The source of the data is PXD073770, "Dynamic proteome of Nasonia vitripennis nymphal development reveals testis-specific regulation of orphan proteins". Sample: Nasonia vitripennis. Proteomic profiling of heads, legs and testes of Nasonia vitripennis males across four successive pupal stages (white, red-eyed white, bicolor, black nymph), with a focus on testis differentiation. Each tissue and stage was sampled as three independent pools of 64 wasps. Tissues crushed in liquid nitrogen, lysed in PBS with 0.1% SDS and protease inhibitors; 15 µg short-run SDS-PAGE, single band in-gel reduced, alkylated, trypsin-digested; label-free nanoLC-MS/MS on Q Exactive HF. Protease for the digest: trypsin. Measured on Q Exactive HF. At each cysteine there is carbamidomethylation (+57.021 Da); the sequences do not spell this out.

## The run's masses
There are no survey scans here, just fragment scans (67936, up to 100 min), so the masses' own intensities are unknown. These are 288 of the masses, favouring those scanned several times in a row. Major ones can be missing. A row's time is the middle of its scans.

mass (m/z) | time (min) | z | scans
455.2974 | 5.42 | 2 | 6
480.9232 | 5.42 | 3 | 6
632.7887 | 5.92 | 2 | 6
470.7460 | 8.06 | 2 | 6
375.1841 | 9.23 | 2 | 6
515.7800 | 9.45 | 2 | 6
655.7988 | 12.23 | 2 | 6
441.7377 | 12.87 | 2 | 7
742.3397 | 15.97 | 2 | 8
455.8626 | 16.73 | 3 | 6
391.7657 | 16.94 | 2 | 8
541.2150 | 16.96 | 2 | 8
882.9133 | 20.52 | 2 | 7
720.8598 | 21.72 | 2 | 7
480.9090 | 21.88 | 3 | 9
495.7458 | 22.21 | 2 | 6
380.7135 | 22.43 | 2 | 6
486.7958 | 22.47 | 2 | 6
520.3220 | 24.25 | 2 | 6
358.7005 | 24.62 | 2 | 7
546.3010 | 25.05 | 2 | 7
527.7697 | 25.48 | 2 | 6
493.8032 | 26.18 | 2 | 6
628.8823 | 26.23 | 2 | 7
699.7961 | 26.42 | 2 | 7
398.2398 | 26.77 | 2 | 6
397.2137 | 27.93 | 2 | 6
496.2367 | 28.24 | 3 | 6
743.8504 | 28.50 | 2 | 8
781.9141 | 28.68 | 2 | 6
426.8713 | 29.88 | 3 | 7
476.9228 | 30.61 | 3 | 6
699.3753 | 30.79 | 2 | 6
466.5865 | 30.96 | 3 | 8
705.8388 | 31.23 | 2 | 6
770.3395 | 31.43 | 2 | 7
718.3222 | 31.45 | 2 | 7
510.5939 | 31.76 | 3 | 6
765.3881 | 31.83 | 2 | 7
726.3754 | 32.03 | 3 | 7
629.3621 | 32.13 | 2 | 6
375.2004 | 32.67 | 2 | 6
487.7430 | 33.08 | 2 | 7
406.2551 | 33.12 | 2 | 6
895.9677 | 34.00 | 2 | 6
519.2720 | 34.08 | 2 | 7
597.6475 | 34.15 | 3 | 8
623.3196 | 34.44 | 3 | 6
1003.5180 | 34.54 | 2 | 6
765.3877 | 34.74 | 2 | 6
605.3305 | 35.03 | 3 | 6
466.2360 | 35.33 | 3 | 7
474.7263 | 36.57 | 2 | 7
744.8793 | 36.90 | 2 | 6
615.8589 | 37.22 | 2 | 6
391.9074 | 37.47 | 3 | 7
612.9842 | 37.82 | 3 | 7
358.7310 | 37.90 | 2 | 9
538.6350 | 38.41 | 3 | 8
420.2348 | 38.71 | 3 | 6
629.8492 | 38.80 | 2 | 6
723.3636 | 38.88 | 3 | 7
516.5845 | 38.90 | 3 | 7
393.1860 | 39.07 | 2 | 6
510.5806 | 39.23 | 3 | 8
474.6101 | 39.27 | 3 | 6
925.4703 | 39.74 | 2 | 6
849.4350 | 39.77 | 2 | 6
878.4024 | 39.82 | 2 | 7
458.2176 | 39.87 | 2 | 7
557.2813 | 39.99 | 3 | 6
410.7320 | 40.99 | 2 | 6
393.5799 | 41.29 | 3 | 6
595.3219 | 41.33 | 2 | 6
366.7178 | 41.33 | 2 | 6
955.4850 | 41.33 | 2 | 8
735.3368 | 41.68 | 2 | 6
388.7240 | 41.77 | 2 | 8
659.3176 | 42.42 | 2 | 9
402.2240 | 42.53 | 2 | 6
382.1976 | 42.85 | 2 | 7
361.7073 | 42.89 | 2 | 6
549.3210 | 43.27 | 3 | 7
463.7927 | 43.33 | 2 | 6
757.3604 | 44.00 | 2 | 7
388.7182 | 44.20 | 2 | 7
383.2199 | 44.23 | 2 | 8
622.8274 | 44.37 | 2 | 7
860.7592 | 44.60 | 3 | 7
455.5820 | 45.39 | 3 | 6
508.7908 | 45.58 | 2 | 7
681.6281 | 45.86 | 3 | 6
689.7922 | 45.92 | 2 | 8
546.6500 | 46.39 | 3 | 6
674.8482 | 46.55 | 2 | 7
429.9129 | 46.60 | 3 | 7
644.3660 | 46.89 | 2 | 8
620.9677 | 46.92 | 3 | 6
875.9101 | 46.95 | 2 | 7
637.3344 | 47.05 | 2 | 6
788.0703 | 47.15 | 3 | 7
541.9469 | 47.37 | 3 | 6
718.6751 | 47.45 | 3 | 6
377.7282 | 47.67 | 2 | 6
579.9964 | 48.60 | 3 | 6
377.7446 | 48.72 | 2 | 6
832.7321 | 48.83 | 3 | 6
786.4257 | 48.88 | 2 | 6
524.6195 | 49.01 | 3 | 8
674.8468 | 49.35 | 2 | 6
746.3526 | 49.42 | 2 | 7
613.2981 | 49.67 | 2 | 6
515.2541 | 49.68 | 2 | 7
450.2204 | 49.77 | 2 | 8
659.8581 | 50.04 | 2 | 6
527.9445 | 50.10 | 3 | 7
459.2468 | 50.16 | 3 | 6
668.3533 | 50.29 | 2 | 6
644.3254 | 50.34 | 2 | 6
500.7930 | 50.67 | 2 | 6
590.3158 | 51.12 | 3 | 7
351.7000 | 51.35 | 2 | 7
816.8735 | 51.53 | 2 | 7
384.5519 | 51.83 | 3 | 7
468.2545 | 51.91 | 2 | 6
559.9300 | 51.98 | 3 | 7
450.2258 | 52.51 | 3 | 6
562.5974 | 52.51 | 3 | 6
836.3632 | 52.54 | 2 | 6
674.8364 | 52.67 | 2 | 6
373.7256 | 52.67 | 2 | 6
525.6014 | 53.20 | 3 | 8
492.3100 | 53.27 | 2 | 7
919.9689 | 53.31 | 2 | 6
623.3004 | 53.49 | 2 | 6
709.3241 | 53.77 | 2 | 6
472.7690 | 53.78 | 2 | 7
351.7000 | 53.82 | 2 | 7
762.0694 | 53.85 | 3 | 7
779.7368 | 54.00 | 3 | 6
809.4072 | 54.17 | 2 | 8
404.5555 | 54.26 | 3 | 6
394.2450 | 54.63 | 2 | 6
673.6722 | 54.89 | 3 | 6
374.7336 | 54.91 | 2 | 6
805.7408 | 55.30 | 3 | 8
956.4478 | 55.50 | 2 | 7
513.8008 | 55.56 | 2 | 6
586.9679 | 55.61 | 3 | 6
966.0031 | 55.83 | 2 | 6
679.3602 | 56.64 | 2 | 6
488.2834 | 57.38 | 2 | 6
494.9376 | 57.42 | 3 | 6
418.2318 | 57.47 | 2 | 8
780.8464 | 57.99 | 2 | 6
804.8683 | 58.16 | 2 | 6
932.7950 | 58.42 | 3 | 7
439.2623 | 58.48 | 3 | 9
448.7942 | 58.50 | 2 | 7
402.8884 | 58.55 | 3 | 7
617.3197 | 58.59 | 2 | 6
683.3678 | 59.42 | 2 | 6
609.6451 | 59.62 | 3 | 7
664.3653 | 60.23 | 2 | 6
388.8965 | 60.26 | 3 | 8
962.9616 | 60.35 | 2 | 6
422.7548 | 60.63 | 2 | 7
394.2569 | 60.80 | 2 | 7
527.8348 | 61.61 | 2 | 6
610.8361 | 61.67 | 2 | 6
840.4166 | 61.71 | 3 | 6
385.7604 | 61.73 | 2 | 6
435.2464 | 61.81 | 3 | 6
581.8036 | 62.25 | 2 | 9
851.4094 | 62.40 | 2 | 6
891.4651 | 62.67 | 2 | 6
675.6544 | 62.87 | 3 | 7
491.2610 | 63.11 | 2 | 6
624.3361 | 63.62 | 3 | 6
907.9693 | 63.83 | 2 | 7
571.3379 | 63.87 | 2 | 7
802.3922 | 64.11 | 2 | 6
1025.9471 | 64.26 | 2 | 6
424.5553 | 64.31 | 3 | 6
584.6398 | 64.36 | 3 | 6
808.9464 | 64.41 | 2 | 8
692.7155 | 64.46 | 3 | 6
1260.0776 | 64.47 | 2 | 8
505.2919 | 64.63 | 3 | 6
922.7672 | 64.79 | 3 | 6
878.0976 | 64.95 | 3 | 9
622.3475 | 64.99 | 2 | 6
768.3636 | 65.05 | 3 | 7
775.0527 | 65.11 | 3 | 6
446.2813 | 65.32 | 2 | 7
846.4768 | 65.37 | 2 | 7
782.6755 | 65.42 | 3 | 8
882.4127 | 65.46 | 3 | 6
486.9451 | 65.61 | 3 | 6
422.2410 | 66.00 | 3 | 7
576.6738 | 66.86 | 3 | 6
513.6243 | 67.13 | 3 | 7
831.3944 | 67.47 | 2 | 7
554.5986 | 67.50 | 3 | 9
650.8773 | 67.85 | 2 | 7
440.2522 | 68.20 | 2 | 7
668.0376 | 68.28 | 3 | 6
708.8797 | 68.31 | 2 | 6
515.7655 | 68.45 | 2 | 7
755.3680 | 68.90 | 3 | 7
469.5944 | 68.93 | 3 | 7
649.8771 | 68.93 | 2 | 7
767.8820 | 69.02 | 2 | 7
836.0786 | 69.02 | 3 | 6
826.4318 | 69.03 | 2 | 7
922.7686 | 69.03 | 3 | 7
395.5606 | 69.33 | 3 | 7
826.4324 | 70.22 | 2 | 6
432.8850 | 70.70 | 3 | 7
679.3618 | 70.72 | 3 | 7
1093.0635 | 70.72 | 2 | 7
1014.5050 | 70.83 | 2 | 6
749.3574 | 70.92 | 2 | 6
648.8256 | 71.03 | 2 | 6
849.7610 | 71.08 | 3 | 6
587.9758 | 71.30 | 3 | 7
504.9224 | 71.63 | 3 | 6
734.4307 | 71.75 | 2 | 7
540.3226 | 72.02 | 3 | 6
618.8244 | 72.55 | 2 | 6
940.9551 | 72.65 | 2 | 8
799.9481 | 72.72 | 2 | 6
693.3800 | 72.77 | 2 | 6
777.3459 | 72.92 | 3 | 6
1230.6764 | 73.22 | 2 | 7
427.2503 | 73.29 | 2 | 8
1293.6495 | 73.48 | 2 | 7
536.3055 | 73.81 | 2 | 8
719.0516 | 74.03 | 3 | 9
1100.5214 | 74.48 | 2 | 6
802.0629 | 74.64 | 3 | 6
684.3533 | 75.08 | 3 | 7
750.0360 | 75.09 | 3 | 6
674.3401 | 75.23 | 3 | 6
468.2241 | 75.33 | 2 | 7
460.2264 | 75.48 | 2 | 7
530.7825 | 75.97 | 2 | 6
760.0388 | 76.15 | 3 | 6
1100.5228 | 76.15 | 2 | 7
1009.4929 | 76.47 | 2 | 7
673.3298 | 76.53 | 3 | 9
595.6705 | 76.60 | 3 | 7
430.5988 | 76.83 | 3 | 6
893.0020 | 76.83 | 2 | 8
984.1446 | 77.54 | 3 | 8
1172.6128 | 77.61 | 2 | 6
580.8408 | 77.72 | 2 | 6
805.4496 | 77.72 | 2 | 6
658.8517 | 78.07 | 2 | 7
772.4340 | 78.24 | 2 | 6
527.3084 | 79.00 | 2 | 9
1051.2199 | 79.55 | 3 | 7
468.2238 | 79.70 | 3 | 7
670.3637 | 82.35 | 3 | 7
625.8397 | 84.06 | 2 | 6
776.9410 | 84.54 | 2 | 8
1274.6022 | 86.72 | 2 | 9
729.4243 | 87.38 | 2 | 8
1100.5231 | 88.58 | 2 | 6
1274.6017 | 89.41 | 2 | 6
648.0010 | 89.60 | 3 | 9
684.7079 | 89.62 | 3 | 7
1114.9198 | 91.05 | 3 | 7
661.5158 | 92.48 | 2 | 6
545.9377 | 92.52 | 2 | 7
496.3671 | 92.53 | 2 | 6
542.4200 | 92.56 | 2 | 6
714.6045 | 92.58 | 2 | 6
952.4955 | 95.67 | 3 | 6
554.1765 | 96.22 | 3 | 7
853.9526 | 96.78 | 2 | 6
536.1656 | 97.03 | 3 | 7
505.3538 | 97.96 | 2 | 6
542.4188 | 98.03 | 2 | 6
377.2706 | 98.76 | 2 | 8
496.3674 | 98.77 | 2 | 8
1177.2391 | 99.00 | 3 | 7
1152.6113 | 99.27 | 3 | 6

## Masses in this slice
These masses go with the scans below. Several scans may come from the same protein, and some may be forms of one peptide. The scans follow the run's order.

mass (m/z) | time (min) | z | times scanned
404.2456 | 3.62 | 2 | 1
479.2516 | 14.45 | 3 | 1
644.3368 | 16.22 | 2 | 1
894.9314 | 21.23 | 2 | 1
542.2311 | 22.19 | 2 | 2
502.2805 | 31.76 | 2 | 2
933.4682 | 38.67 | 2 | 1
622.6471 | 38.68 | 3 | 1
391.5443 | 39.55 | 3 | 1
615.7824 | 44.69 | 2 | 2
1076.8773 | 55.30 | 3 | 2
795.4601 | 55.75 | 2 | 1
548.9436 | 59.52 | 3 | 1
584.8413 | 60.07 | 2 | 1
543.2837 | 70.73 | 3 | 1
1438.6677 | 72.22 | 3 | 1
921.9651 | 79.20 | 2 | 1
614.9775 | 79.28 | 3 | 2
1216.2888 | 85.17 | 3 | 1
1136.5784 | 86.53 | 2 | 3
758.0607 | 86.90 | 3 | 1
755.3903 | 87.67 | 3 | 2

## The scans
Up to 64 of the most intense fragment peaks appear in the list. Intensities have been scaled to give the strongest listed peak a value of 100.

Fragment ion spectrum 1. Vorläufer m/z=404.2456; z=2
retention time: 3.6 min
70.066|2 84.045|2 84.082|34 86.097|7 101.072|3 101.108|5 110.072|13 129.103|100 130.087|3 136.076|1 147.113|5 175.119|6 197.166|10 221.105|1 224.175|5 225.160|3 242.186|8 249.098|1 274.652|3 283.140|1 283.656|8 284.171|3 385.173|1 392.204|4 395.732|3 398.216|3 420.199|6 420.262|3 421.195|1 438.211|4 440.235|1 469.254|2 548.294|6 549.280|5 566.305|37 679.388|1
Sequence: KLPANHK - secure
Protein: 26S proteasome non-ATPase regulatory subunit 1 (100114985, A0A7M7LUF2)
Peaks accounted for:
* 70.066 = immonium P
* 84.082 = immonium K-NH3
* 86.097 = immonium L/I
* 101.108 = a1+
* 110.072 = immonium H
* 129.103 = y1-H2O+
* 130.087 = y1-NH3+
* 147.113 = y1+
* 224.175 = b2-H2O+
* 225.160 = b2-NH3+
* 242.186 = b2+
* 283.140 = int PAN
* 283.656 = y5++
* 284.171 = y2+
* 395.732 = parent-NH3++
* 398.216 = y3+
* 420.199 = int PANH
* 469.254 = y4+
* 549.280 = y5-NH3+
* 566.305 = y5+
* 679.388 = y6+

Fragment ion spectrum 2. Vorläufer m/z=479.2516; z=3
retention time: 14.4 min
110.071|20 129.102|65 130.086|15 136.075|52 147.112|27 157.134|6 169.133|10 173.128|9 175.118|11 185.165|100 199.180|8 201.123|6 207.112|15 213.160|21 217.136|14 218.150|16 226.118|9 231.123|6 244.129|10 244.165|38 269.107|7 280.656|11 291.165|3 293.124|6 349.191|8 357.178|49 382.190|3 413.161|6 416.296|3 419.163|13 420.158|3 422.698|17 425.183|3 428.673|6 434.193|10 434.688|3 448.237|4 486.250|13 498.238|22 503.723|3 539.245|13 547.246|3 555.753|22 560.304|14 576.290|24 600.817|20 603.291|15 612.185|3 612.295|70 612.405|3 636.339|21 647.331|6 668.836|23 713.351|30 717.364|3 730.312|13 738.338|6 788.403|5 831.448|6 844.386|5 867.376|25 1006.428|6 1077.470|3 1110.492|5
Sequence: VIIDKHEDHMAK - secure
Protein: 26S proteasome non-ATPase regulatory subunit 1 (100114985, A0A7M7LUF2)
Peaks accounted for:
* 110.071 = immonium H
* 129.102 = y1-H2O+
* 130.086 = y1-NH3+
* 147.112 = y1+
* 185.165 = a2+
* 201.123 = y2-NH3+
* 213.160 = b2+
* 218.150 = y2+
* 244.129 = int DK
* 269.107 = int HM
* 349.191 = y3+
* 425.183 = y7-H2O++
* 434.193 = y7++
* 486.250 = y4+
* 498.238 = y8++
* 555.753 = y9++
* 603.291 = y10-H2O++
* 612.295 = y10++
* 668.836 = y11++
* 730.312 = y6+
* 867.376 = y7+
* 1110.492 = y9+
Looks chimeric with: YAGRPTAASPATGSK (3+), giving y3+ 291.165, y6+ 560.304, y7+ 647.331, b7+ 717.364, b8+ 788.403

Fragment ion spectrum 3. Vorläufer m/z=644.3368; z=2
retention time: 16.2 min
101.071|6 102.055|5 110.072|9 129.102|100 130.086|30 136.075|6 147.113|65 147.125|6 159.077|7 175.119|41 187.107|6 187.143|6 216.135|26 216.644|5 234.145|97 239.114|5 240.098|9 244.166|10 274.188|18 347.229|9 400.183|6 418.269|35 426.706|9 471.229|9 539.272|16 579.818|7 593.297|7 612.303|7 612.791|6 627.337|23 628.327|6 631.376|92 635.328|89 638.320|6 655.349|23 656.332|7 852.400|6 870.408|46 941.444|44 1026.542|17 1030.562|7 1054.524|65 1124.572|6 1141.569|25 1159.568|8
Sequence: EQQNRVDALSK - secure
Protein: 26S proteasome non-ATPase regulatory subunit 1 (100114985, A0A7M7LUF2)
Peaks accounted for:
* 101.071 = immonium Q
* 102.055 = a1+
* 129.102 = y1-H2O+
* 130.086 = y1-NH3+
* 147.113 = y1+
* 216.135 = y2-H2O+
* 234.145 = y2+
* 240.098 = b2-H2O+
* 347.229 = y3+
* 418.269 = y4+
* 426.706 = b7-H2O++
* 471.229 = b8++
* 579.818 = y10++
* 635.328 = parent-H2O++
* 852.400 = b7-H2O+
* 870.408 = b7+
* 941.444 = b8+
* 1026.542 = a9+
* 1030.562 = y9+
* 1054.524 = b9+
* 1141.569 = b10+

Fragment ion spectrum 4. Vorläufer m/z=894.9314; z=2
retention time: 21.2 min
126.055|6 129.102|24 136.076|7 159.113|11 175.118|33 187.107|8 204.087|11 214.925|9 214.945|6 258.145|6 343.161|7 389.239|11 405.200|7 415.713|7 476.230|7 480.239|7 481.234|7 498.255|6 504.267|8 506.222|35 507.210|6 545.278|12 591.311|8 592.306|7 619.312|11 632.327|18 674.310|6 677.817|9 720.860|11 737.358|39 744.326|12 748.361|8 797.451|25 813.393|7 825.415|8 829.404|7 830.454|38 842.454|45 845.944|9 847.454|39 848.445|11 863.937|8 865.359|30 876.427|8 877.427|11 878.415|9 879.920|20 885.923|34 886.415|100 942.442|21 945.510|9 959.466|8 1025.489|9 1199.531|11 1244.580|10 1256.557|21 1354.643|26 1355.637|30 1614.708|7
Sequence: SVESLNAEEREQQNR - favoured
Protein: 26S proteasome non-ATPase regulatory subunit 1 (100114985, A0A7M7LUF2), if the peptide is right
Peaks accounted for:
* 159.113 = a2+
* 175.118 = y1+
* 187.107 = b2+
* 480.239 = y7++
* 498.255 = b5-H2O+
* 545.278 = y4+
* 674.310 = y5+
* 677.817 = b12-H2O++
* 737.358 = y12++
* 813.393 = y6-NH3+
* 885.923 = parent-H2O++
* 886.415 = parent-NH3++
* 942.442 = y7-NH3+
* 959.466 = y7+
* 1244.580 = b11+
* 1256.557 = y10-NH3+
* 1354.643 = b12-H2O+
* 1355.637 = b12-H2O+ isotope
* 1614.708 = b14+

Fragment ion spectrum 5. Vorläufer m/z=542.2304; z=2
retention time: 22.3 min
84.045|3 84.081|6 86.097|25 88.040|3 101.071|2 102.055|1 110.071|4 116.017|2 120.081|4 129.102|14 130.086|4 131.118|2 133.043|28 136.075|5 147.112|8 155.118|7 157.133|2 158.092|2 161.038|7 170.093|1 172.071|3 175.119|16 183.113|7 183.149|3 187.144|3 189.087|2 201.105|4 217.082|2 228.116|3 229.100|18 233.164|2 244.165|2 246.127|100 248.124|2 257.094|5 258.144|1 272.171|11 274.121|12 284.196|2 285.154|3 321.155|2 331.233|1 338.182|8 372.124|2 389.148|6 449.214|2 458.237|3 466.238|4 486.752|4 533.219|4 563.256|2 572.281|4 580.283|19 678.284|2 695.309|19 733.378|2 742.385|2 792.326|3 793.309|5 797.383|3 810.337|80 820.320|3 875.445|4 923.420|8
Sequence: CLDDNQYR - secure
Protein: 26S proteasome non-ATPase regulatory subunit 1 (100114985, A0A7M7LUF2)
Peaks accounted for:
* 84.045 = immonium Q-NH3
* 86.097 = immonium L/I
* 88.040 = immonium D
* 101.071 = immonium Q
* 133.043 = a1+
* 136.075 = immonium Y
* 158.092 = y1-NH3+
* 175.119 = y1+
* 246.127 = a2+
* 274.121 = b2+
* 321.155 = y2-NH3+
* 338.182 = y2+
* 389.148 = b3+
* 449.214 = y3-NH3+
* 466.238 = y3+
* 533.219 = parent-H2O++
* 563.256 = y4-NH3+
* 580.283 = y4+
* 678.284 = y5-NH3+
* 695.309 = y5+
* 792.326 = y6-H2O+
* 793.309 = y6-NH3+
* 810.337 = y6+
* 923.420 = y7+

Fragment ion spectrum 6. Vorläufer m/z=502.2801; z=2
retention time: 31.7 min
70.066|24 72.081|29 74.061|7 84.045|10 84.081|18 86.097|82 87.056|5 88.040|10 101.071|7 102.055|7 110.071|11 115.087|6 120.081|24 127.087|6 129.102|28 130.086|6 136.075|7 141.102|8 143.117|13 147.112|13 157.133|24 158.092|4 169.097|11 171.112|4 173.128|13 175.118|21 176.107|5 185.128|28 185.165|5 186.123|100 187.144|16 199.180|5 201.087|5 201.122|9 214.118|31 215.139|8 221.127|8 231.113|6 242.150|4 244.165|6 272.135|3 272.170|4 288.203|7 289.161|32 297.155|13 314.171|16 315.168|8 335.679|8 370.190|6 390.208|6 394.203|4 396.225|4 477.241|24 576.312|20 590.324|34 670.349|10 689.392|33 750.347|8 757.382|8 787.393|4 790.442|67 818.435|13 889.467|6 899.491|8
Sequence: NVTVSLQSR - secure
Protein: 26S proteasome non-ATPase regulatory subunit 1 (100114985, A0A7M7LUF2)
Peaks accounted for:
* 72.081 = immonium V
* 74.061 = immonium T
* 84.045 = immonium Q-NH3
* 86.097 = immonium L/I
* 87.056 = a1+
* 101.071 = immonium Q
* 158.092 = y1-NH3+
* 173.128 = int VT-CO
* 175.118 = y1+
* 186.123 = a2+
* 201.122 = int VT
* 214.118 = b2+
* 242.150 = int LQ
* 297.155 = b3-H2O+
* 315.168 = b3+
* 390.208 = y3+
* 396.225 = b4-H2O+
* 590.324 = y5+
* 689.392 = y6+
* 790.442 = y7+

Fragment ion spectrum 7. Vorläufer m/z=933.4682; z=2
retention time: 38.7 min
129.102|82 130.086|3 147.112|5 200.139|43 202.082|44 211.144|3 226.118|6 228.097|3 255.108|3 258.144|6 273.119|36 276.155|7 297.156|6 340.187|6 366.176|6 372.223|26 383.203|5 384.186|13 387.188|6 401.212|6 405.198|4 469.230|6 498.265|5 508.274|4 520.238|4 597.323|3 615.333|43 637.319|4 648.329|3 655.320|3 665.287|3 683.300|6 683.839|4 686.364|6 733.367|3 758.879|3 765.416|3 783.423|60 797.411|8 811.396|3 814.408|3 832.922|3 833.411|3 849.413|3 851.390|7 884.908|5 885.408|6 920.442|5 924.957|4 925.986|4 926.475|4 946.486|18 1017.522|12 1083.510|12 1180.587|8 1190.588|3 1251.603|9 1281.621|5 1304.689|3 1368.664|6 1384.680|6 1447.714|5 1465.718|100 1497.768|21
Sequence: SNAKPSTYAYPAPLEEK - secure
Protein: 26S proteasome non-ATPase regulatory subunit 1 (100114985, A0A7M7LUF2)
Peaks accounted for:
* 129.102 = y1-H2O+
* 130.086 = y1-NH3+
* 147.112 = y1+
* 200.139 = int AK
* 202.082 = b2+
* 211.144 = int PL
* 255.108 = b3-H2O+
* 258.144 = y2-H2O+
* 273.119 = b3+
* 276.155 = y2+
* 340.187 = int PLE
* 383.203 = b4-H2O+
* 384.186 = b4-NH3+
* 387.188 = y3-H2O+
* 401.212 = b4+
* 405.198 = y3+
* 469.230 = int PLEE
* 498.265 = b5+
* 508.274 = int PAPLE
* 520.238 = int PSTYA
* 597.323 = y5-H2O+
* 615.333 = y5+
* 637.319 = int PAPLEE
* 683.300 = int PSTYAY
* 686.364 = y6+
* 733.367 = y13++
* 765.416 = y7-H2O+
* 783.423 = y7+
* 797.411 = y14++
* 832.922 = y15++
* 849.413 = b8+
* 920.442 = b9+
* 924.957 = parent-NH3++
* 946.486 = y8+
* 1017.522 = y9+
* 1083.510 = b10+
* 1180.587 = y10+
* 1251.603 = b12+
* 1368.664 = y12+
* 1447.714 = y13-H2O+
* 1465.718 = y13+

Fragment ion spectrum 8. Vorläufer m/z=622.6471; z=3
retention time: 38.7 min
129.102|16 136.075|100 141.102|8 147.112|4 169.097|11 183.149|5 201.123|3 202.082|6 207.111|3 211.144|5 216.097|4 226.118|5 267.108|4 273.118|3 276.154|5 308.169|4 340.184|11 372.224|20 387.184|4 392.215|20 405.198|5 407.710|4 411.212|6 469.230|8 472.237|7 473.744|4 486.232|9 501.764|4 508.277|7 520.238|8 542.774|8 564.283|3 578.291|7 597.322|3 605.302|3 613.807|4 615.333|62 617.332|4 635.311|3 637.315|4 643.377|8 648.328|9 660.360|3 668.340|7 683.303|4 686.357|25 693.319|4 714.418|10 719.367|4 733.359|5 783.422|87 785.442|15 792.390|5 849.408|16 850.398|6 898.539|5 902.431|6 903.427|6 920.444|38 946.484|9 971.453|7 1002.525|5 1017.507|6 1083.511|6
Same neutral mass as scan 7, in a different charge state and at about the same time. Shared peaks include that scan's b10+, y1+, y2+, y3+, y5+, y7+, y8+ and y13++.
Sequence: SNAKPSTYAYPAPLEEK - secure
Protein: 26S proteasome non-ATPase regulatory subunit 1 (100114985, A0A7M7LUF2)
Peaks accounted for:
* 129.102 = y1-H2O+
* 136.075 = immonium Y
* 141.102 = int PA-CO
* 147.112 = y1+
* 169.097 = int PA
* 183.149 = int PL-CO
* 202.082 = b2+
* 211.144 = int PL
* 273.118 = b3+
* 276.154 = y2+
* 308.169 = y5++
* 340.184 = int PLE
* 387.184 = y3-H2O+
* 392.215 = y7++
* 405.198 = y3+
* 469.230 = int PLEE
* 473.744 = y8++
* 508.277 = int PAPLE
* 520.238 = int PSTYA
* 597.322 = y5-H2O+
* 615.333 = y5+
* 637.315 = int PAPLEE
* 668.340 = b7-H2O+
* 683.303 = int PSTYAY
* 733.359 = y13++
* 783.422 = y7+
* 849.408 = b8+
* 902.431 = b9-H2O+
* 903.427 = b9-NH3+
* 920.444 = b9+
* 946.484 = y8+
* 1083.511 = b10+

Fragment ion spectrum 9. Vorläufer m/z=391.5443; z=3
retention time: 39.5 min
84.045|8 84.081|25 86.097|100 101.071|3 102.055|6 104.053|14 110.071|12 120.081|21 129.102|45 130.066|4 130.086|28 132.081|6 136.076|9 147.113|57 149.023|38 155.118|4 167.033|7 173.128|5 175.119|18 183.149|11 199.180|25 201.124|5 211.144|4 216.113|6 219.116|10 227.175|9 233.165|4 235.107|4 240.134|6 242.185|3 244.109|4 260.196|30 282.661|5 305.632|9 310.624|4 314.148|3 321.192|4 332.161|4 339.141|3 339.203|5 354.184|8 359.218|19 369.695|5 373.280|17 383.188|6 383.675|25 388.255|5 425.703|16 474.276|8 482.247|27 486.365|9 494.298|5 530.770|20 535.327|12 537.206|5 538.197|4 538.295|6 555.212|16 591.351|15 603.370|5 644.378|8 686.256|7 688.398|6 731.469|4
Sequence: SNHTDMLILK isolated at M+1 - secure
Protein: 26S proteasome non-ATPase regulatory subunit 1 (100114985, A0A7M7LUF2)
Peaks accounted for:
* 84.081 = immonium K-NH3
* 86.097 = immonium L/I
* 104.053 = immonium M
* 110.071 = immonium H
* 129.102 = y1-H2O+
* 130.086 = y1-NH3+
* 147.113 = y1+
* 242.185 = y2-H2O+
* 260.196 = y2+
* 339.141 = b3+
* 373.280 = y3+
* 486.365 = y4+
* 537.206 = b5-H2O+
* 555.212 = b5+
* 686.256 = b6+

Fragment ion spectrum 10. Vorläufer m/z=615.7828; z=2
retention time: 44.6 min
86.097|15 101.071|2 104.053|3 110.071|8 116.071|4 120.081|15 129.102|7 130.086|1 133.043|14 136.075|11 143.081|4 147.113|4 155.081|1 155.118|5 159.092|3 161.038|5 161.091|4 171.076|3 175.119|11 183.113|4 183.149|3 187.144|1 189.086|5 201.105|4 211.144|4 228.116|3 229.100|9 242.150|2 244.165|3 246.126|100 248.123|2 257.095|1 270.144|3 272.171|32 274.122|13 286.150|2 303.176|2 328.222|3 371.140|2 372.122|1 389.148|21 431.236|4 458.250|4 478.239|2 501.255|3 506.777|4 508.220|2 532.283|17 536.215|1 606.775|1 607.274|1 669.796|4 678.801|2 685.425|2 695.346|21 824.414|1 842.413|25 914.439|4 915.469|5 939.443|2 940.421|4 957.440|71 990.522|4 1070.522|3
Sequence: CIDFYTQQR - secure
Protein: 26S proteasome non-ATPase regulatory subunit 1 (100114985, A0A7M7LUF2)
Peaks accounted for:
* 86.097 = immonium L/I
* 101.071 = immonium Q
* 120.081 = immonium F
* 133.043 = a1+
* 136.075 = immonium Y
* 175.119 = y1+
* 246.126 = a2+
* 274.122 = b2+
* 286.150 = y2-NH3+
* 303.176 = y2+
* 371.140 = b3-H2O+
* 389.148 = b3+
* 431.236 = y3+
* 508.220 = a4+
* 532.283 = y4+
* 536.215 = b4+
* 606.775 = parent-H2O++
* 607.274 = parent-H2O++ isotope
* 695.346 = y5+
* 842.413 = y6+
* 940.421 = y7-NH3+
* 957.440 = y7+
* 1070.522 = y8+

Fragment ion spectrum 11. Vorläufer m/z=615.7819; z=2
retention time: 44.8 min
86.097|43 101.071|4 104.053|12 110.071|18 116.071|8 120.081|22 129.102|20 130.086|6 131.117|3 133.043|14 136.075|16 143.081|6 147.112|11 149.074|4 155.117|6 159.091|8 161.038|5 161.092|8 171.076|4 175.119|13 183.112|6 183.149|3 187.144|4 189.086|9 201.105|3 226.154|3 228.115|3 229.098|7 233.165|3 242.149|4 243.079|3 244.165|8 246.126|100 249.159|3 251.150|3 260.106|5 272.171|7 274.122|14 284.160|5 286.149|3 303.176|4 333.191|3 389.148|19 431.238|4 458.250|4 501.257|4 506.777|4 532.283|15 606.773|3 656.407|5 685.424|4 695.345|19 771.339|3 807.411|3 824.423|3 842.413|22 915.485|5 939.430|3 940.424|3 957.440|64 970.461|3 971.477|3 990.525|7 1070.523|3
Same precursor as scan 10 and at about the same time. The peaks in common include scan 10's y1+, y2+, y3+, y4+, y5+, y6+, y7+ and y8+.
Sequence: CIDFYTQQR - secure
Protein: 26S proteasome non-ATPase regulatory subunit 1 (100114985, A0A7M7LUF2)
Peaks accounted for:
* 86.097 = immonium L/I
* 101.071 = immonium Q
* 120.081 = immonium F
* 133.043 = a1+
* 136.075 = immonium Y
* 175.119 = y1+
* 246.126 = a2+
* 274.122 = b2+
* 286.149 = y2-NH3+
* 303.176 = y2+
* 389.148 = b3+
* 431.238 = y3+
* 532.283 = y4+
* 606.773 = parent-H2O++
* 695.345 = y5+
* 842.413 = y6+
* 939.430 = y7-H2O+
* 957.440 = y7+
* 1070.523 = y8+

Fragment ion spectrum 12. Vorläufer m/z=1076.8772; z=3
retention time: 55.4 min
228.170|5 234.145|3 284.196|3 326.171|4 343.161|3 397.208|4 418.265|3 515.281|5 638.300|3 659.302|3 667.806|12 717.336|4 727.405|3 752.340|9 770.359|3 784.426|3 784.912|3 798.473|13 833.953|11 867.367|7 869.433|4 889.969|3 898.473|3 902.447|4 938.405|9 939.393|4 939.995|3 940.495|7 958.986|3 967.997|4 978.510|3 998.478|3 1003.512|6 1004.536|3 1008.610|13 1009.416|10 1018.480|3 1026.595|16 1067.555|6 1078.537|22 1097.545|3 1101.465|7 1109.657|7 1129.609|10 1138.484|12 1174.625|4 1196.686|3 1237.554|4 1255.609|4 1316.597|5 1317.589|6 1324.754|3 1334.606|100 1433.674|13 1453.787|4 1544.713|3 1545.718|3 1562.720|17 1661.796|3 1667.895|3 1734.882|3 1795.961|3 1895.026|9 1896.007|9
Sequence: AIVKPTSTPITSQENVEVPVEAADNSTTDSK - secure
Protein: 26S proteasome non-ATPase regulatory subunit 1 (100114985, A0A7M7LUF2)
Peaks accounted for:
* 228.170 = int VK
* 234.145 = y2+
* 284.196 = b3+
* 326.171 = int EVP
* 343.161 = int ENV
* 397.208 = int PVEA
* 638.300 = y6+
* 667.806 = y13++
* 717.336 = y14++
* 727.405 = b14++
* 752.340 = y7+
* 784.426 = b15++
* 798.473 = b8+
* 833.953 = b16++
* 867.367 = y8+
* 889.969 = b17-NH3++
* 898.473 = b17++
* 938.405 = y9+
* 1008.610 = b10+
* 1109.657 = b11+
* 1138.484 = y11+
* 1196.686 = b12+
* 1237.554 = y12+
* 1316.597 = y13-H2O+
* 1317.589 = y13-NH3+
* 1324.754 = b13+
* 1334.606 = y13+
* 1433.674 = y14+
* 1453.787 = b14+
* 1544.713 = y15-H2O+
* 1545.718 = y15-H2O+ isotope
* 1562.720 = y15+
* 1661.796 = y16+
* 1795.961 = b17+
* 1895.026 = b18+

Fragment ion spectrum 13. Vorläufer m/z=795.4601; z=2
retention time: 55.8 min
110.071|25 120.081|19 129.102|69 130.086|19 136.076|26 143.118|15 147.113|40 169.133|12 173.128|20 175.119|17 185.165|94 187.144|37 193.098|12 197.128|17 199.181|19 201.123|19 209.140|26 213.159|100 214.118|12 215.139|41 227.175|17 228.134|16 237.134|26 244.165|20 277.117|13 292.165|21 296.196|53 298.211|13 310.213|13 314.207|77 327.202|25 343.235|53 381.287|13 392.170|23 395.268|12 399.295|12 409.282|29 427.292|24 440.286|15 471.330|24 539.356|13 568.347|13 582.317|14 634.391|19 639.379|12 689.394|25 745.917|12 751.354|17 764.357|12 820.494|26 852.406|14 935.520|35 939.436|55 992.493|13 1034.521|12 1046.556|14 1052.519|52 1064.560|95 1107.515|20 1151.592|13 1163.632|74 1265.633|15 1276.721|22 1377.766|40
Sequence: VLTLVEDSVYKPVK - secure
Protein: 26S proteasome non-ATPase regulatory subunit 1 (100114985, A0A7M7LUF2)
Peaks accounted for:
* 129.102 = y1-H2O+
* 130.086 = y1-NH3+
* 136.076 = immonium Y
* 147.113 = y1+
* 169.133 = int PV-CO
* 185.165 = a2+
* 187.144 = int LT-CO
* 197.128 = int PV
* 213.159 = b2+
* 215.139 = int LT
* 292.165 = int YK
* 296.196 = b3-H2O+
* 314.207 = b3+
* 343.235 = y3+
* 399.295 = a4+
* 409.282 = b4-H2O+
* 427.292 = b4+
* 471.330 = y4+
* 582.317 = y10++
* 634.391 = y5+
* 689.394 = y12++
* 745.917 = y13++
* 820.494 = y7+
* 935.520 = y8+
* 1046.556 = y9-H2O+
* 1064.560 = y9+
* 1163.632 = y10+
* 1276.721 = y11+
* 1377.766 = y12+

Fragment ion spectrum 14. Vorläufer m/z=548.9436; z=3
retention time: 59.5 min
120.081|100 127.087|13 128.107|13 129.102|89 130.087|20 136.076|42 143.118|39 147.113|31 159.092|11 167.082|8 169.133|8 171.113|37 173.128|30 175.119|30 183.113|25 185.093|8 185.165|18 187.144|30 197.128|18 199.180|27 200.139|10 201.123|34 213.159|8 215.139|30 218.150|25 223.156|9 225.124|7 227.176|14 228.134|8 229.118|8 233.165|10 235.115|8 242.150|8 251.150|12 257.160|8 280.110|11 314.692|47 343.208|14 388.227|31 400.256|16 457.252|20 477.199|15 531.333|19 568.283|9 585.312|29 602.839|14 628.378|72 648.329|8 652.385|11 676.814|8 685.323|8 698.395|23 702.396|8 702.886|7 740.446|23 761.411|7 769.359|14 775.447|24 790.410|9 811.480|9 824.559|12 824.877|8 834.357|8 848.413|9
Sequence: EVEPSYEILQNPAR - secure
Protein: 26S proteasome non-ATPase regulatory subunit 1 (100114985, A0A7M7LUF2)
Peaks accounted for:
* 136.076 = immonium Y
* 175.119 = y1+
* 201.123 = a2+
* 229.118 = b2+
* 343.208 = y3+
* 457.252 = y4+
* 568.283 = y5-NH3+
* 585.312 = y5+
* 698.395 = y6+
* 811.480 = y7+
* 834.357 = b7+

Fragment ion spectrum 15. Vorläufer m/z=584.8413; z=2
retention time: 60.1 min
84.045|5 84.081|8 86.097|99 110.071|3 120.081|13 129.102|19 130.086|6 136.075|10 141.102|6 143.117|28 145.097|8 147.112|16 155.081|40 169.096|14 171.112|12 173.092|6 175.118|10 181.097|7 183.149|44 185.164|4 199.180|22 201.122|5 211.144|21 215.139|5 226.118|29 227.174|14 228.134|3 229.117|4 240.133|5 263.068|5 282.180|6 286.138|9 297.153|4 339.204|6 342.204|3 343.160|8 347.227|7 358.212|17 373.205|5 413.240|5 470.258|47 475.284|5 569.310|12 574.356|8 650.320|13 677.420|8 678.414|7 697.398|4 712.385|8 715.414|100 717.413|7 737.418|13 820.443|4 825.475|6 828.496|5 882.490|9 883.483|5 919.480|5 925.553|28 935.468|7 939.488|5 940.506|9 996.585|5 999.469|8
Sequence: ATAPIPGALMVK - probable
Protein: 26S proteasome non-ATPase regulatory subunit 1 (100114985, A0A7M7LUF2)
Peaks accounted for:
* 84.081 = immonium K-NH3
* 86.097 = immonium L/I
* 129.102 = y1-H2O+
* 130.086 = y1-NH3+
* 141.102 = int AP-CO
* 145.097 = a2+
* 147.112 = y1+
* 155.081 = b2-H2O+
* 169.096 = int AP
* 173.092 = b2+
* 183.149 = int PI-CO
* 211.144 = int PI
* 226.118 = b3-H2O+
* 282.180 = int API
* 339.204 = int IPGA
* 358.212 = y7++
* 569.310 = int PGALMV
* 715.414 = y7+
* 828.496 = y8+
* 925.553 = y9+
* 996.585 = y10+
Looks chimeric with: GLDM(ox)YVQSLK (2+), giving b2+ 171.112, b3+ 286.138, y3+ 347.227, y4+ 475.284, y5+ 574.356, y6+ 737.418

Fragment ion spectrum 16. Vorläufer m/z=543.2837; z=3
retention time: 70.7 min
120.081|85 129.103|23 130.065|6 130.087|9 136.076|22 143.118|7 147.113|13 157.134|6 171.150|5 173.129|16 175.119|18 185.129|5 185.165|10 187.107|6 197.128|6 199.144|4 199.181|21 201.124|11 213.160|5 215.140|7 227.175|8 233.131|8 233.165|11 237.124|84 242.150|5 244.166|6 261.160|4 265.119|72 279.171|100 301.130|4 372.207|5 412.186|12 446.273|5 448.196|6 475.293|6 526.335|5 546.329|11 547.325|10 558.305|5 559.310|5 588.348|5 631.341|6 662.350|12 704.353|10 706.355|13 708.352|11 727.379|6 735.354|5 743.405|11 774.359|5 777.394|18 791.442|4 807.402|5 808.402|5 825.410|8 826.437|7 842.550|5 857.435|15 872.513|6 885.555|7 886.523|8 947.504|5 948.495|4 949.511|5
Sequence: YGAAMALGIACAGTGLK isolated at M+3 - probable
Protein: 26S proteasome non-ATPase regulatory subunit 1 (100114985, A0A7M7LUF2)
Peaks accounted for:
* 129.103 = y1-H2O+
* 130.087 = y1-NH3+
* 136.076 = immonium Y
* 147.113 = y1+
* 201.124 = y4-NH3++
* 475.293 = y5+
* 546.329 = y6+
* 706.355 = y7+
* 735.354 = b8+
* 777.394 = y8+
* 947.504 = y10+

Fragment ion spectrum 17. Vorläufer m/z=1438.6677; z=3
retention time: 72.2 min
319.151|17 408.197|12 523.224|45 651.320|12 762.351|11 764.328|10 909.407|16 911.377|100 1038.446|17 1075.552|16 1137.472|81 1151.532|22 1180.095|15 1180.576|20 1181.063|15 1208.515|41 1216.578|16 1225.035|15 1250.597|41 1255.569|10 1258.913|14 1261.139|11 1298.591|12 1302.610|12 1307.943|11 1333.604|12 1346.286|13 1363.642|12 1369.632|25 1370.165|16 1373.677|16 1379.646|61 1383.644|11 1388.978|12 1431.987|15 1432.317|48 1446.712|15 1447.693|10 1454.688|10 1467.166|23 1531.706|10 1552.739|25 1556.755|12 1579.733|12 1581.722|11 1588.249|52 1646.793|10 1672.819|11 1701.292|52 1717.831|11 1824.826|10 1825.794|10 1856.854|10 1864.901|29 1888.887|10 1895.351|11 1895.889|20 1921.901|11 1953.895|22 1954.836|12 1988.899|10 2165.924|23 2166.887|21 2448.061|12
Sequence: HAQADKEEELVEPVAAFGPKPDEEKETEAPEPFEFNEE isolated at M+2 - probable
Protein: 26S proteasome non-ATPase regulatory subunit 1 (100114985, A0A7M7LUF2)
Peaks accounted for:
* 319.151 = b3-H2O+
* 408.197 = b4+
* 523.224 = b5+
* 651.320 = b6+
* 762.351 = b7-H2O+
* 764.328 = int PFEFNE
* 909.407 = b8+
* 911.377 = y7+
* 1038.446 = b9+
* 1137.472 = y9+
* 1151.532 = b10+
* 1180.095 = b22++
* 1208.515 = y10+
* 1250.597 = b11+
* 1333.604 = y23++
* 1379.646 = b12+
* 1431.987 = parent-H2O+++
* 1432.317 = parent-NH3+++
* 1467.166 = y26++
* 1531.706 = y27++
* 1552.739 = b28++
* 1579.733 = b29-NH3++
* 1588.249 = b29++
* 1646.793 = b15+
* 1701.292 = b31++
* 1717.831 = b16+
* 1864.901 = b17+
* 1895.351 = y33++
* 1921.901 = b18+
* 2165.924 = y18+
* 2448.061 = y21+

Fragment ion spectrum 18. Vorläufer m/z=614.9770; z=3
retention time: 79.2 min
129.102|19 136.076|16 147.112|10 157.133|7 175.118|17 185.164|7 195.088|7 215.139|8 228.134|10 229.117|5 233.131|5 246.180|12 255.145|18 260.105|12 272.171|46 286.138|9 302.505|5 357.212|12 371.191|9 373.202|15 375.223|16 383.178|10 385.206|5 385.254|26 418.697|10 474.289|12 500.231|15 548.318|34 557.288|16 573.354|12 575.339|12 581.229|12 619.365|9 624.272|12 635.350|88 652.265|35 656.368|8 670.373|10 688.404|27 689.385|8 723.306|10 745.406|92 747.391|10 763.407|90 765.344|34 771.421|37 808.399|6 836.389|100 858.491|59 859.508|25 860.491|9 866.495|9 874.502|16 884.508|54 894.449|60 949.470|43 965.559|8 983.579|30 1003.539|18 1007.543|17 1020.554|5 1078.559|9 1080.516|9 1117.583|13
Sequence: GHEQEALALMQSYLPR - secure
Protein: 26S proteasome non-ATPase regulatory subunit 1 (100114985, A0A7M7LUF2)
Peaks accounted for:
* 136.076 = immonium Y
* 175.118 = y1+
* 195.088 = b2+
* 255.145 = y2-NH3+
* 260.105 = int MQ
* 272.171 = y2+
* 373.202 = y6-H2O++
* 383.178 = b7++
* 385.206 = int EALA
* 385.254 = y3+
* 418.697 = b8++
* 548.318 = y4+
* 581.229 = b5+
* 624.272 = a6+
* 635.350 = y5+
* 652.265 = b6+
* 745.406 = y6-H2O+
* 763.407 = y6+
* 765.344 = b7+
* 836.389 = b8+
* 894.449 = y7+
* 949.470 = b9+
* 1078.559 = y9+
* 1080.516 = b10+
Looks chimeric with: LTLKAEDLVLGDVVEVK (3+), giving y1+ 147.112, b2+ 215.139, y2+ 246.180, y3+ 375.223, y4+ 474.289, b7+ 771.421, y8+ 858.491, b8+ 884.508, b9+ 983.579

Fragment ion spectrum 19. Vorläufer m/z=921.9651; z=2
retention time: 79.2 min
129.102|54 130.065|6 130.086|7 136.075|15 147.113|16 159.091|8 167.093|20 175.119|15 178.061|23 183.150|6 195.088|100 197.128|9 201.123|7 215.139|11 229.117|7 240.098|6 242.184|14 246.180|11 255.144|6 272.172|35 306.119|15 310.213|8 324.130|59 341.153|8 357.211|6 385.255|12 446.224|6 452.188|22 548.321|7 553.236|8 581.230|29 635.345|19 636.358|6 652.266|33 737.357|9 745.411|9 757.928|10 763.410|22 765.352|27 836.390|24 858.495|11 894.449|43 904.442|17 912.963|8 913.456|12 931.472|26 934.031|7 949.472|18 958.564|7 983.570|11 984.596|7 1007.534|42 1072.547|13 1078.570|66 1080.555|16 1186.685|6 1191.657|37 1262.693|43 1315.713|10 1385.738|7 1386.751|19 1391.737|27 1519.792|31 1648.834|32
Same neutral mass as scan 18, in a different charge state and at about the same time. The peaks in common include scan 18's y1+, y2+, y3+, y4+, y5+, y6+, y7+ and y9+.
Sequence: GHEQEALALMQSYLPR - secure
Protein: 26S proteasome non-ATPase regulatory subunit 1 (100114985, A0A7M7LUF2)
Peaks accounted for:
* 136.075 = immonium Y
* 167.093 = a2+
* 175.119 = y1+
* 195.088 = b2+
* 255.144 = y2-NH3+
* 272.172 = y2+
* 306.119 = b3-H2O+
* 324.130 = b3+
* 385.255 = y3+
* 452.188 = b4+
* 548.321 = y4+
* 553.236 = a5+
* 581.230 = b5+
* 635.345 = y5+
* 652.266 = b6+
* 737.357 = a7+
* 763.410 = y6+
* 765.352 = b7+
* 836.390 = b8+
* 894.449 = y7+
* 912.963 = parent-H2O++
* 913.456 = parent-NH3++
* 949.472 = b9+
* 1007.534 = y8+
* 1078.570 = y9+
* 1191.657 = y10+
* 1262.693 = y11+
* 1391.737 = y12+
* 1519.792 = y13+
* 1648.834 = y14+

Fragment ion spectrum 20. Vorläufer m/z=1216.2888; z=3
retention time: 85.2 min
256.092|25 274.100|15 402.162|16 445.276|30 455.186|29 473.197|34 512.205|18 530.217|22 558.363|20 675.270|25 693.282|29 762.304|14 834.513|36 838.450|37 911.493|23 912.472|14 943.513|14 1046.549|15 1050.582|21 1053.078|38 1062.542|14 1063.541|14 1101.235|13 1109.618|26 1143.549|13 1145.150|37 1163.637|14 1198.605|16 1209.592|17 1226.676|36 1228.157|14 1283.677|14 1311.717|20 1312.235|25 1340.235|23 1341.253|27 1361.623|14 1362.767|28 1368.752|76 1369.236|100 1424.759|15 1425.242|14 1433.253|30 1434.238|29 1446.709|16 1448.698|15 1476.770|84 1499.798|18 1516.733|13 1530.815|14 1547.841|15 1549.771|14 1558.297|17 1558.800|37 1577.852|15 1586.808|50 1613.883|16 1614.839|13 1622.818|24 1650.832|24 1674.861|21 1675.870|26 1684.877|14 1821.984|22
Sequence: DTGAGAGYSEGGGLYALGLIHANHGAAITDYLLGQLK isolated at M+2 - secure
Protein: 26S proteasome non-ATPase regulatory subunit 1 (100114985, A0A7M7LUF2)
Peaks accounted for:
* 256.092 = b3-H2O+
* 274.100 = b3+
* 402.162 = b5+
* 445.276 = y4+
* 455.186 = b6-H2O+
* 473.197 = b6+
* 512.205 = b7-H2O+
* 530.217 = b7+
* 558.363 = y5+
* 675.270 = b8-H2O+
* 693.282 = b8+
* 762.304 = b9-H2O+
* 834.513 = y7+
* 911.493 = y17++
* 1050.582 = y9+
* 1053.078 = y20++
* 1109.618 = y21++
* 1145.150 = y22++
* 1209.592 = parent-H2O+++
* 1226.676 = y23++
* 1311.717 = y25++
* 1340.235 = y26++
* 1362.767 = y13+
* 1368.752 = y27++
* 1424.759 = y28-NH3++
* 1433.253 = y28++
* 1476.770 = y29++
* 1499.798 = y14+
* 1549.771 = y30-NH3++
* 1558.297 = y30++
* 1558.800 = y30++ isotope
* 1586.808 = y31++
* 1613.883 = y15+
* 1650.832 = y33++
* 1684.877 = y16+
* 1821.984 = y17+

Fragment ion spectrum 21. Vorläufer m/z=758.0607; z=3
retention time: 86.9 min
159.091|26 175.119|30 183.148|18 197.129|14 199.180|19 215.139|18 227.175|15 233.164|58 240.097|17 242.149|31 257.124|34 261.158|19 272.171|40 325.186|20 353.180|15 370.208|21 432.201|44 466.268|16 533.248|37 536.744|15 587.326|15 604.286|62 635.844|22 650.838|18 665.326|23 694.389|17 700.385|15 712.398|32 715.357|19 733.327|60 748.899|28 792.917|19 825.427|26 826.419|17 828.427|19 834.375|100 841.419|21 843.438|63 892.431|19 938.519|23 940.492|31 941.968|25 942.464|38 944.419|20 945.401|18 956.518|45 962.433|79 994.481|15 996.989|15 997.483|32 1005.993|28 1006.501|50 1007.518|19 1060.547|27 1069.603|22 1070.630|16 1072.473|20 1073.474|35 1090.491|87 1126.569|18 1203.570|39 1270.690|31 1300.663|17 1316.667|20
Sequence: QGALIASAMILIQQTEATCPR - probable
Protein: 26S proteasome non-ATPase regulatory subunit 1 (100114985, A0A7M7LUF2)
Peaks accounted for:
* 175.119 = y1+
* 199.180 = int LI-CO
* 227.175 = int LI
* 240.097 = b3-NH3+
* 242.149 = int IQ
* 257.124 = b3+
* 272.171 = y2+
* 353.180 = b4-NH3+
* 370.208 = b4+
* 432.201 = y3+
* 466.268 = b5-NH3+
* 533.248 = y4+
* 536.744 = y9-H2O++
* 604.286 = y5+
* 694.389 = b8-H2O+
* 712.398 = b8+
* 733.327 = y6+
* 825.427 = b9-H2O+
* 834.375 = y7+
* 843.438 = b9+
* 938.519 = b10-H2O+
* 944.419 = y8-H2O+
* 945.401 = y8-NH3+
* 956.518 = b10+
* 962.433 = y8+
* 1069.603 = b11+
* 1072.473 = y9-H2O+
* 1073.474 = y9-NH3+
* 1090.491 = y9+
* 1203.570 = y10+
* 1316.667 = y11+

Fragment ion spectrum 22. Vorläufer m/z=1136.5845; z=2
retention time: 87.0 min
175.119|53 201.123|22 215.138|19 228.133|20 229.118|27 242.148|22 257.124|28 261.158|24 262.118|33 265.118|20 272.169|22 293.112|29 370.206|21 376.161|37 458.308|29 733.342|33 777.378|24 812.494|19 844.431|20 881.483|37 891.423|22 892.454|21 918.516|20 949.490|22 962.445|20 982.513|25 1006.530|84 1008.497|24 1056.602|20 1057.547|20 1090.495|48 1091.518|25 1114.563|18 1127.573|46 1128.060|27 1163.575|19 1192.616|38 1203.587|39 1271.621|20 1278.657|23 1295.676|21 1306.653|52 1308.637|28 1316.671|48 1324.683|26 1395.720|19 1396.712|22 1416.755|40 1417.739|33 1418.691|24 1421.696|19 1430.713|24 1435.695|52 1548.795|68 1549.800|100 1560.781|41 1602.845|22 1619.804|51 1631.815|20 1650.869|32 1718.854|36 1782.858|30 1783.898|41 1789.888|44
The same neutral mass as scan 21, in a different charge state and at about the same time. Shared peaks include that scan's b4+, y1+, y2+, y6+, y8+, y9+, y10+ and y11+.
Sequence: QGALIASAMILIQQTEATCPR - probable
Protein: 26S proteasome non-ATPase regulatory subunit 1 (100114985, A0A7M7LUF2)
Peaks accounted for:
* 175.119 = y1+
* 242.148 = int GAL
* 257.124 = b3+
* 272.169 = y2+
* 370.206 = b4+
* 733.342 = y6+
* 962.445 = y8+
* 1090.495 = y9+
* 1127.573 = parent-H2O++
* 1128.060 = parent-NH3++
* 1203.587 = y10+
* 1316.671 = y11+
* 1560.781 = y13+
* 1631.815 = y14+
* 1650.869 = b16-H2O+
* 1718.854 = y15+
* 1789.888 = y16+
Looks chimeric with: FNNLYALENWGGATFDVALR (2+), giving b2+ 262.118, b3+ 376.161, y4+ 458.308, y10+ 1006.530, y11+ 1192.616, y12+ 1306.653, y13+ 1435.695, y15+ 1619.804

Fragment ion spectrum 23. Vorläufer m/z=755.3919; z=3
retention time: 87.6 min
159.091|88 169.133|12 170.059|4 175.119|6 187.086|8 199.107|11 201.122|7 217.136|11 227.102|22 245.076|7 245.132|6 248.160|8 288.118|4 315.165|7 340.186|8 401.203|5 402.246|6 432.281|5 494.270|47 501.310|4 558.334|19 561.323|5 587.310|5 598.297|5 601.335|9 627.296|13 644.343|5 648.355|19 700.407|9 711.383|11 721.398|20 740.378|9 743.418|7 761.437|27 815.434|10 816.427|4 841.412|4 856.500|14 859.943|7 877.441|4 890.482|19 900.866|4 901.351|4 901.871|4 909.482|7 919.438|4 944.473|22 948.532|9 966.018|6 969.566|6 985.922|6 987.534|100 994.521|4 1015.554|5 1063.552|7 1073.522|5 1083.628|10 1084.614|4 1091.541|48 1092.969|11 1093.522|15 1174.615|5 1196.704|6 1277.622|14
Sequence: KLDMIVDEFWPEISEAITK - secure
Protein: 26S proteasome non-ATPase regulatory subunit 1 (100114985, A0A7M7LUF2)
Peaks accounted for:
* 159.091 = immonium W
* 199.107 = int PE-CO
* 201.122 = int IS
* 217.136 = int MI-CO
* 227.102 = int PE
* 245.076 = int DE
* 245.132 = int MI
* 248.160 = y2+
* 288.118 = int SEA
* 340.186 = b3-NH3+
* 401.203 = int ISEA
* 432.281 = y4+
* 494.270 = y9++
* 561.323 = y5+
* 587.310 = y10++
* 601.335 = b5+
* 627.296 = int PEISEA
* 648.355 = y6+
* 700.407 = b6+
* 761.437 = y7+
* 815.434 = b7+
* 890.482 = y8+
* 944.473 = b8+
* 987.534 = y9+
* 1063.552 = a9+
* 1073.522 = b9-H2O+
* 1091.541 = b9+
* 1277.622 = b10+
Looks chimeric with: NSLLNILVNGLQGR (2+), giving y1+ 175.119, b3+ 315.165, y6+ 644.343, y7+ 743.418, y8+ 856.500, y10+ 1083.628, y11+ 1196.704

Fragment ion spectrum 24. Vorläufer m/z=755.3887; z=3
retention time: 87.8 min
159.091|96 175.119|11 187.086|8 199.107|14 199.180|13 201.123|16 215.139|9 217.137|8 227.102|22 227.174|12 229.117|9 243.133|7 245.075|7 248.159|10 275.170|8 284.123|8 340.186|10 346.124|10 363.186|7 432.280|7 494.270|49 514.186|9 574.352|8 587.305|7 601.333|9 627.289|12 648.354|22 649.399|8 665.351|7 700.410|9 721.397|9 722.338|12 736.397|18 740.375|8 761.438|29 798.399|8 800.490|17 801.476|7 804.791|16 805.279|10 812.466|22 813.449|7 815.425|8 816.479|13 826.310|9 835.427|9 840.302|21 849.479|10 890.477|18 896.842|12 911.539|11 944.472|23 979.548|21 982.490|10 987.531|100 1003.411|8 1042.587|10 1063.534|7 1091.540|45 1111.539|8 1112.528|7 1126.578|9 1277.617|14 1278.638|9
The same precursor as scan 23 and at about the same time. Shared peaks include that scan's y2+, y4+, y6+, y7+, y8+, y9+, y9++ and y10++.
Sequence: KLDMIVDEFWPEISEAITK - secure
Protein: 26S proteasome non-ATPase regulatory subunit 1 (100114985, A0A7M7LUF2)
Peaks accounted for:
* 159.091 = immonium W
* 199.107 = int PE-CO
* 201.123 = int IS
* 215.139 = int IT
* 227.102 = int PE
* 229.117 = int LD
* 243.133 = int EI
* 245.075 = int DE
* 248.159 = y2+
* 340.186 = b3-NH3+
* 432.280 = y4+
* 494.270 = y9++
* 587.305 = y10++
* 601.333 = b5+
* 648.354 = y6+
* 700.410 = b6+
* 761.438 = y7+
* 798.399 = b7-NH3+
* 815.425 = b7+
* 890.477 = y8+
* 944.472 = b8+
* 987.531 = y9+
* 1091.540 = b9+
* 1277.617 = b10+

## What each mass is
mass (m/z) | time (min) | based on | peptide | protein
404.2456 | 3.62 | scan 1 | KLPANHK | 26S proteasome non-ATPase regulatory subunit 1 (A0A7M7LUF2)
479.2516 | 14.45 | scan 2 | VIIDKHEDHMAK | 26S proteasome non-ATPase regulatory subunit 1 (A0A7M7LUF2)
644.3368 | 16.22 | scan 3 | EQQNRVDALSK | 26S proteasome non-ATPase regulatory subunit 1 (A0A7M7LUF2)
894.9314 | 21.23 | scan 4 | SVESLNAEEREQQNR (uncertain) | 26S proteasome non-ATPase regulatory subunit 1 (A0A7M7LUF2), if the peptide is right
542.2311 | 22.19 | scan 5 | CLDDNQYR | 26S proteasome non-ATPase regulatory subunit 1 (A0A7M7LUF2)
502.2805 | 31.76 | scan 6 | NVTVSLQSR | 26S proteasome non-ATPase regulatory subunit 1 (A0A7M7LUF2)
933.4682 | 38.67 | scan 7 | SNAKPSTYAYPAPLEEK | 26S proteasome non-ATPase regulatory subunit 1 (A0A7M7LUF2)
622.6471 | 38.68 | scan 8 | SNAKPSTYAYPAPLEEK | 26S proteasome non-ATPase regulatory subunit 1 (A0A7M7LUF2)
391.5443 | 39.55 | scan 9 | SNHTDMLILK isolated at M+1 | 26S proteasome non-ATPase regulatory subunit 1 (A0A7M7LUF2)
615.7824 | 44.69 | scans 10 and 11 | CIDFYTQQR | 26S proteasome non-ATPase regulatory subunit 1 (A0A7M7LUF2)
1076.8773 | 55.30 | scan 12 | AIVKPTSTPITSQENVEVPVEAADNSTTDSK | 26S proteasome non-ATPase regulatory subunit 1 (A0A7M7LUF2)
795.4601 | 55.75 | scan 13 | VLTLVEDSVYKPVK | 26S proteasome non-ATPase regulatory subunit 1 (A0A7M7LUF2)
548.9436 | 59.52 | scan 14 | EVEPSYEILQNPAR | 26S proteasome non-ATPase regulatory subunit 1 (A0A7M7LUF2)
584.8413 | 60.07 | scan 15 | ATAPIPGALMVK | 26S proteasome non-ATPase regulatory subunit 1 (A0A7M7LUF2)
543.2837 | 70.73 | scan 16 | YGAAMALGIACAGTGLK isolated at M+3 | 26S proteasome non-ATPase regulatory subunit 1 (A0A7M7LUF2)
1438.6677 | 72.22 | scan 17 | HAQADKEEELVEPVAAFGPKPDEEKETEAPEPFEFNEE isolated at M+2 | 26S proteasome non-ATPase regulatory subunit 1 (A0A7M7LUF2)
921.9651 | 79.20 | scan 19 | GHEQEALALMQSYLPR | 26S proteasome non-ATPase regulatory subunit 1 (A0A7M7LUF2)
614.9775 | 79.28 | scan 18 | GHEQEALALMQSYLPR | 26S proteasome non-ATPase regulatory subunit 1 (A0A7M7LUF2)
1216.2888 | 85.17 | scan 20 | DTGAGAGYSEGGGLYALGLIHANHGAAITDYLLGQLK isolated at M+2 | 26S proteasome non-ATPase regulatory subunit 1 (A0A7M7LUF2)
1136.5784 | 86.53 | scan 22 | QGALIASAMILIQQTEATCPR | 26S proteasome non-ATPase regulatory subunit 1 (A0A7M7LUF2)
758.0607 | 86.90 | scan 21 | QGALIASAMILIQQTEATCPR | 26S proteasome non-ATPase regulatory subunit 1 (A0A7M7LUF2)
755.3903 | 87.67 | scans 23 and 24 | KLDMIVDEFWPEISEAITK | 26S proteasome non-ATPase regulatory subunit 1 (A0A7M7LUF2)

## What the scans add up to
- Scans 1, 2, 3, 5, 6, 7, 8, 9, 10, 11, 12, 13, 14, 15, 16, 17, 18, 19, 20, 21, 22, 23 and 24: 18 peptides of 26S proteasome non-ATPase regulatory subunit 1 (100114985, A0A7M7LUF2). These scans cover residues 27-45, 105-113, 120-126, 143-150, 274-316, 335-345, 363-372, 432-484, 668-684, 703-723, 734-745, 761-769, 822-838, 925-938, 946-959 and 971-1008 of its 1008 residues. Scan 4 may belong here too.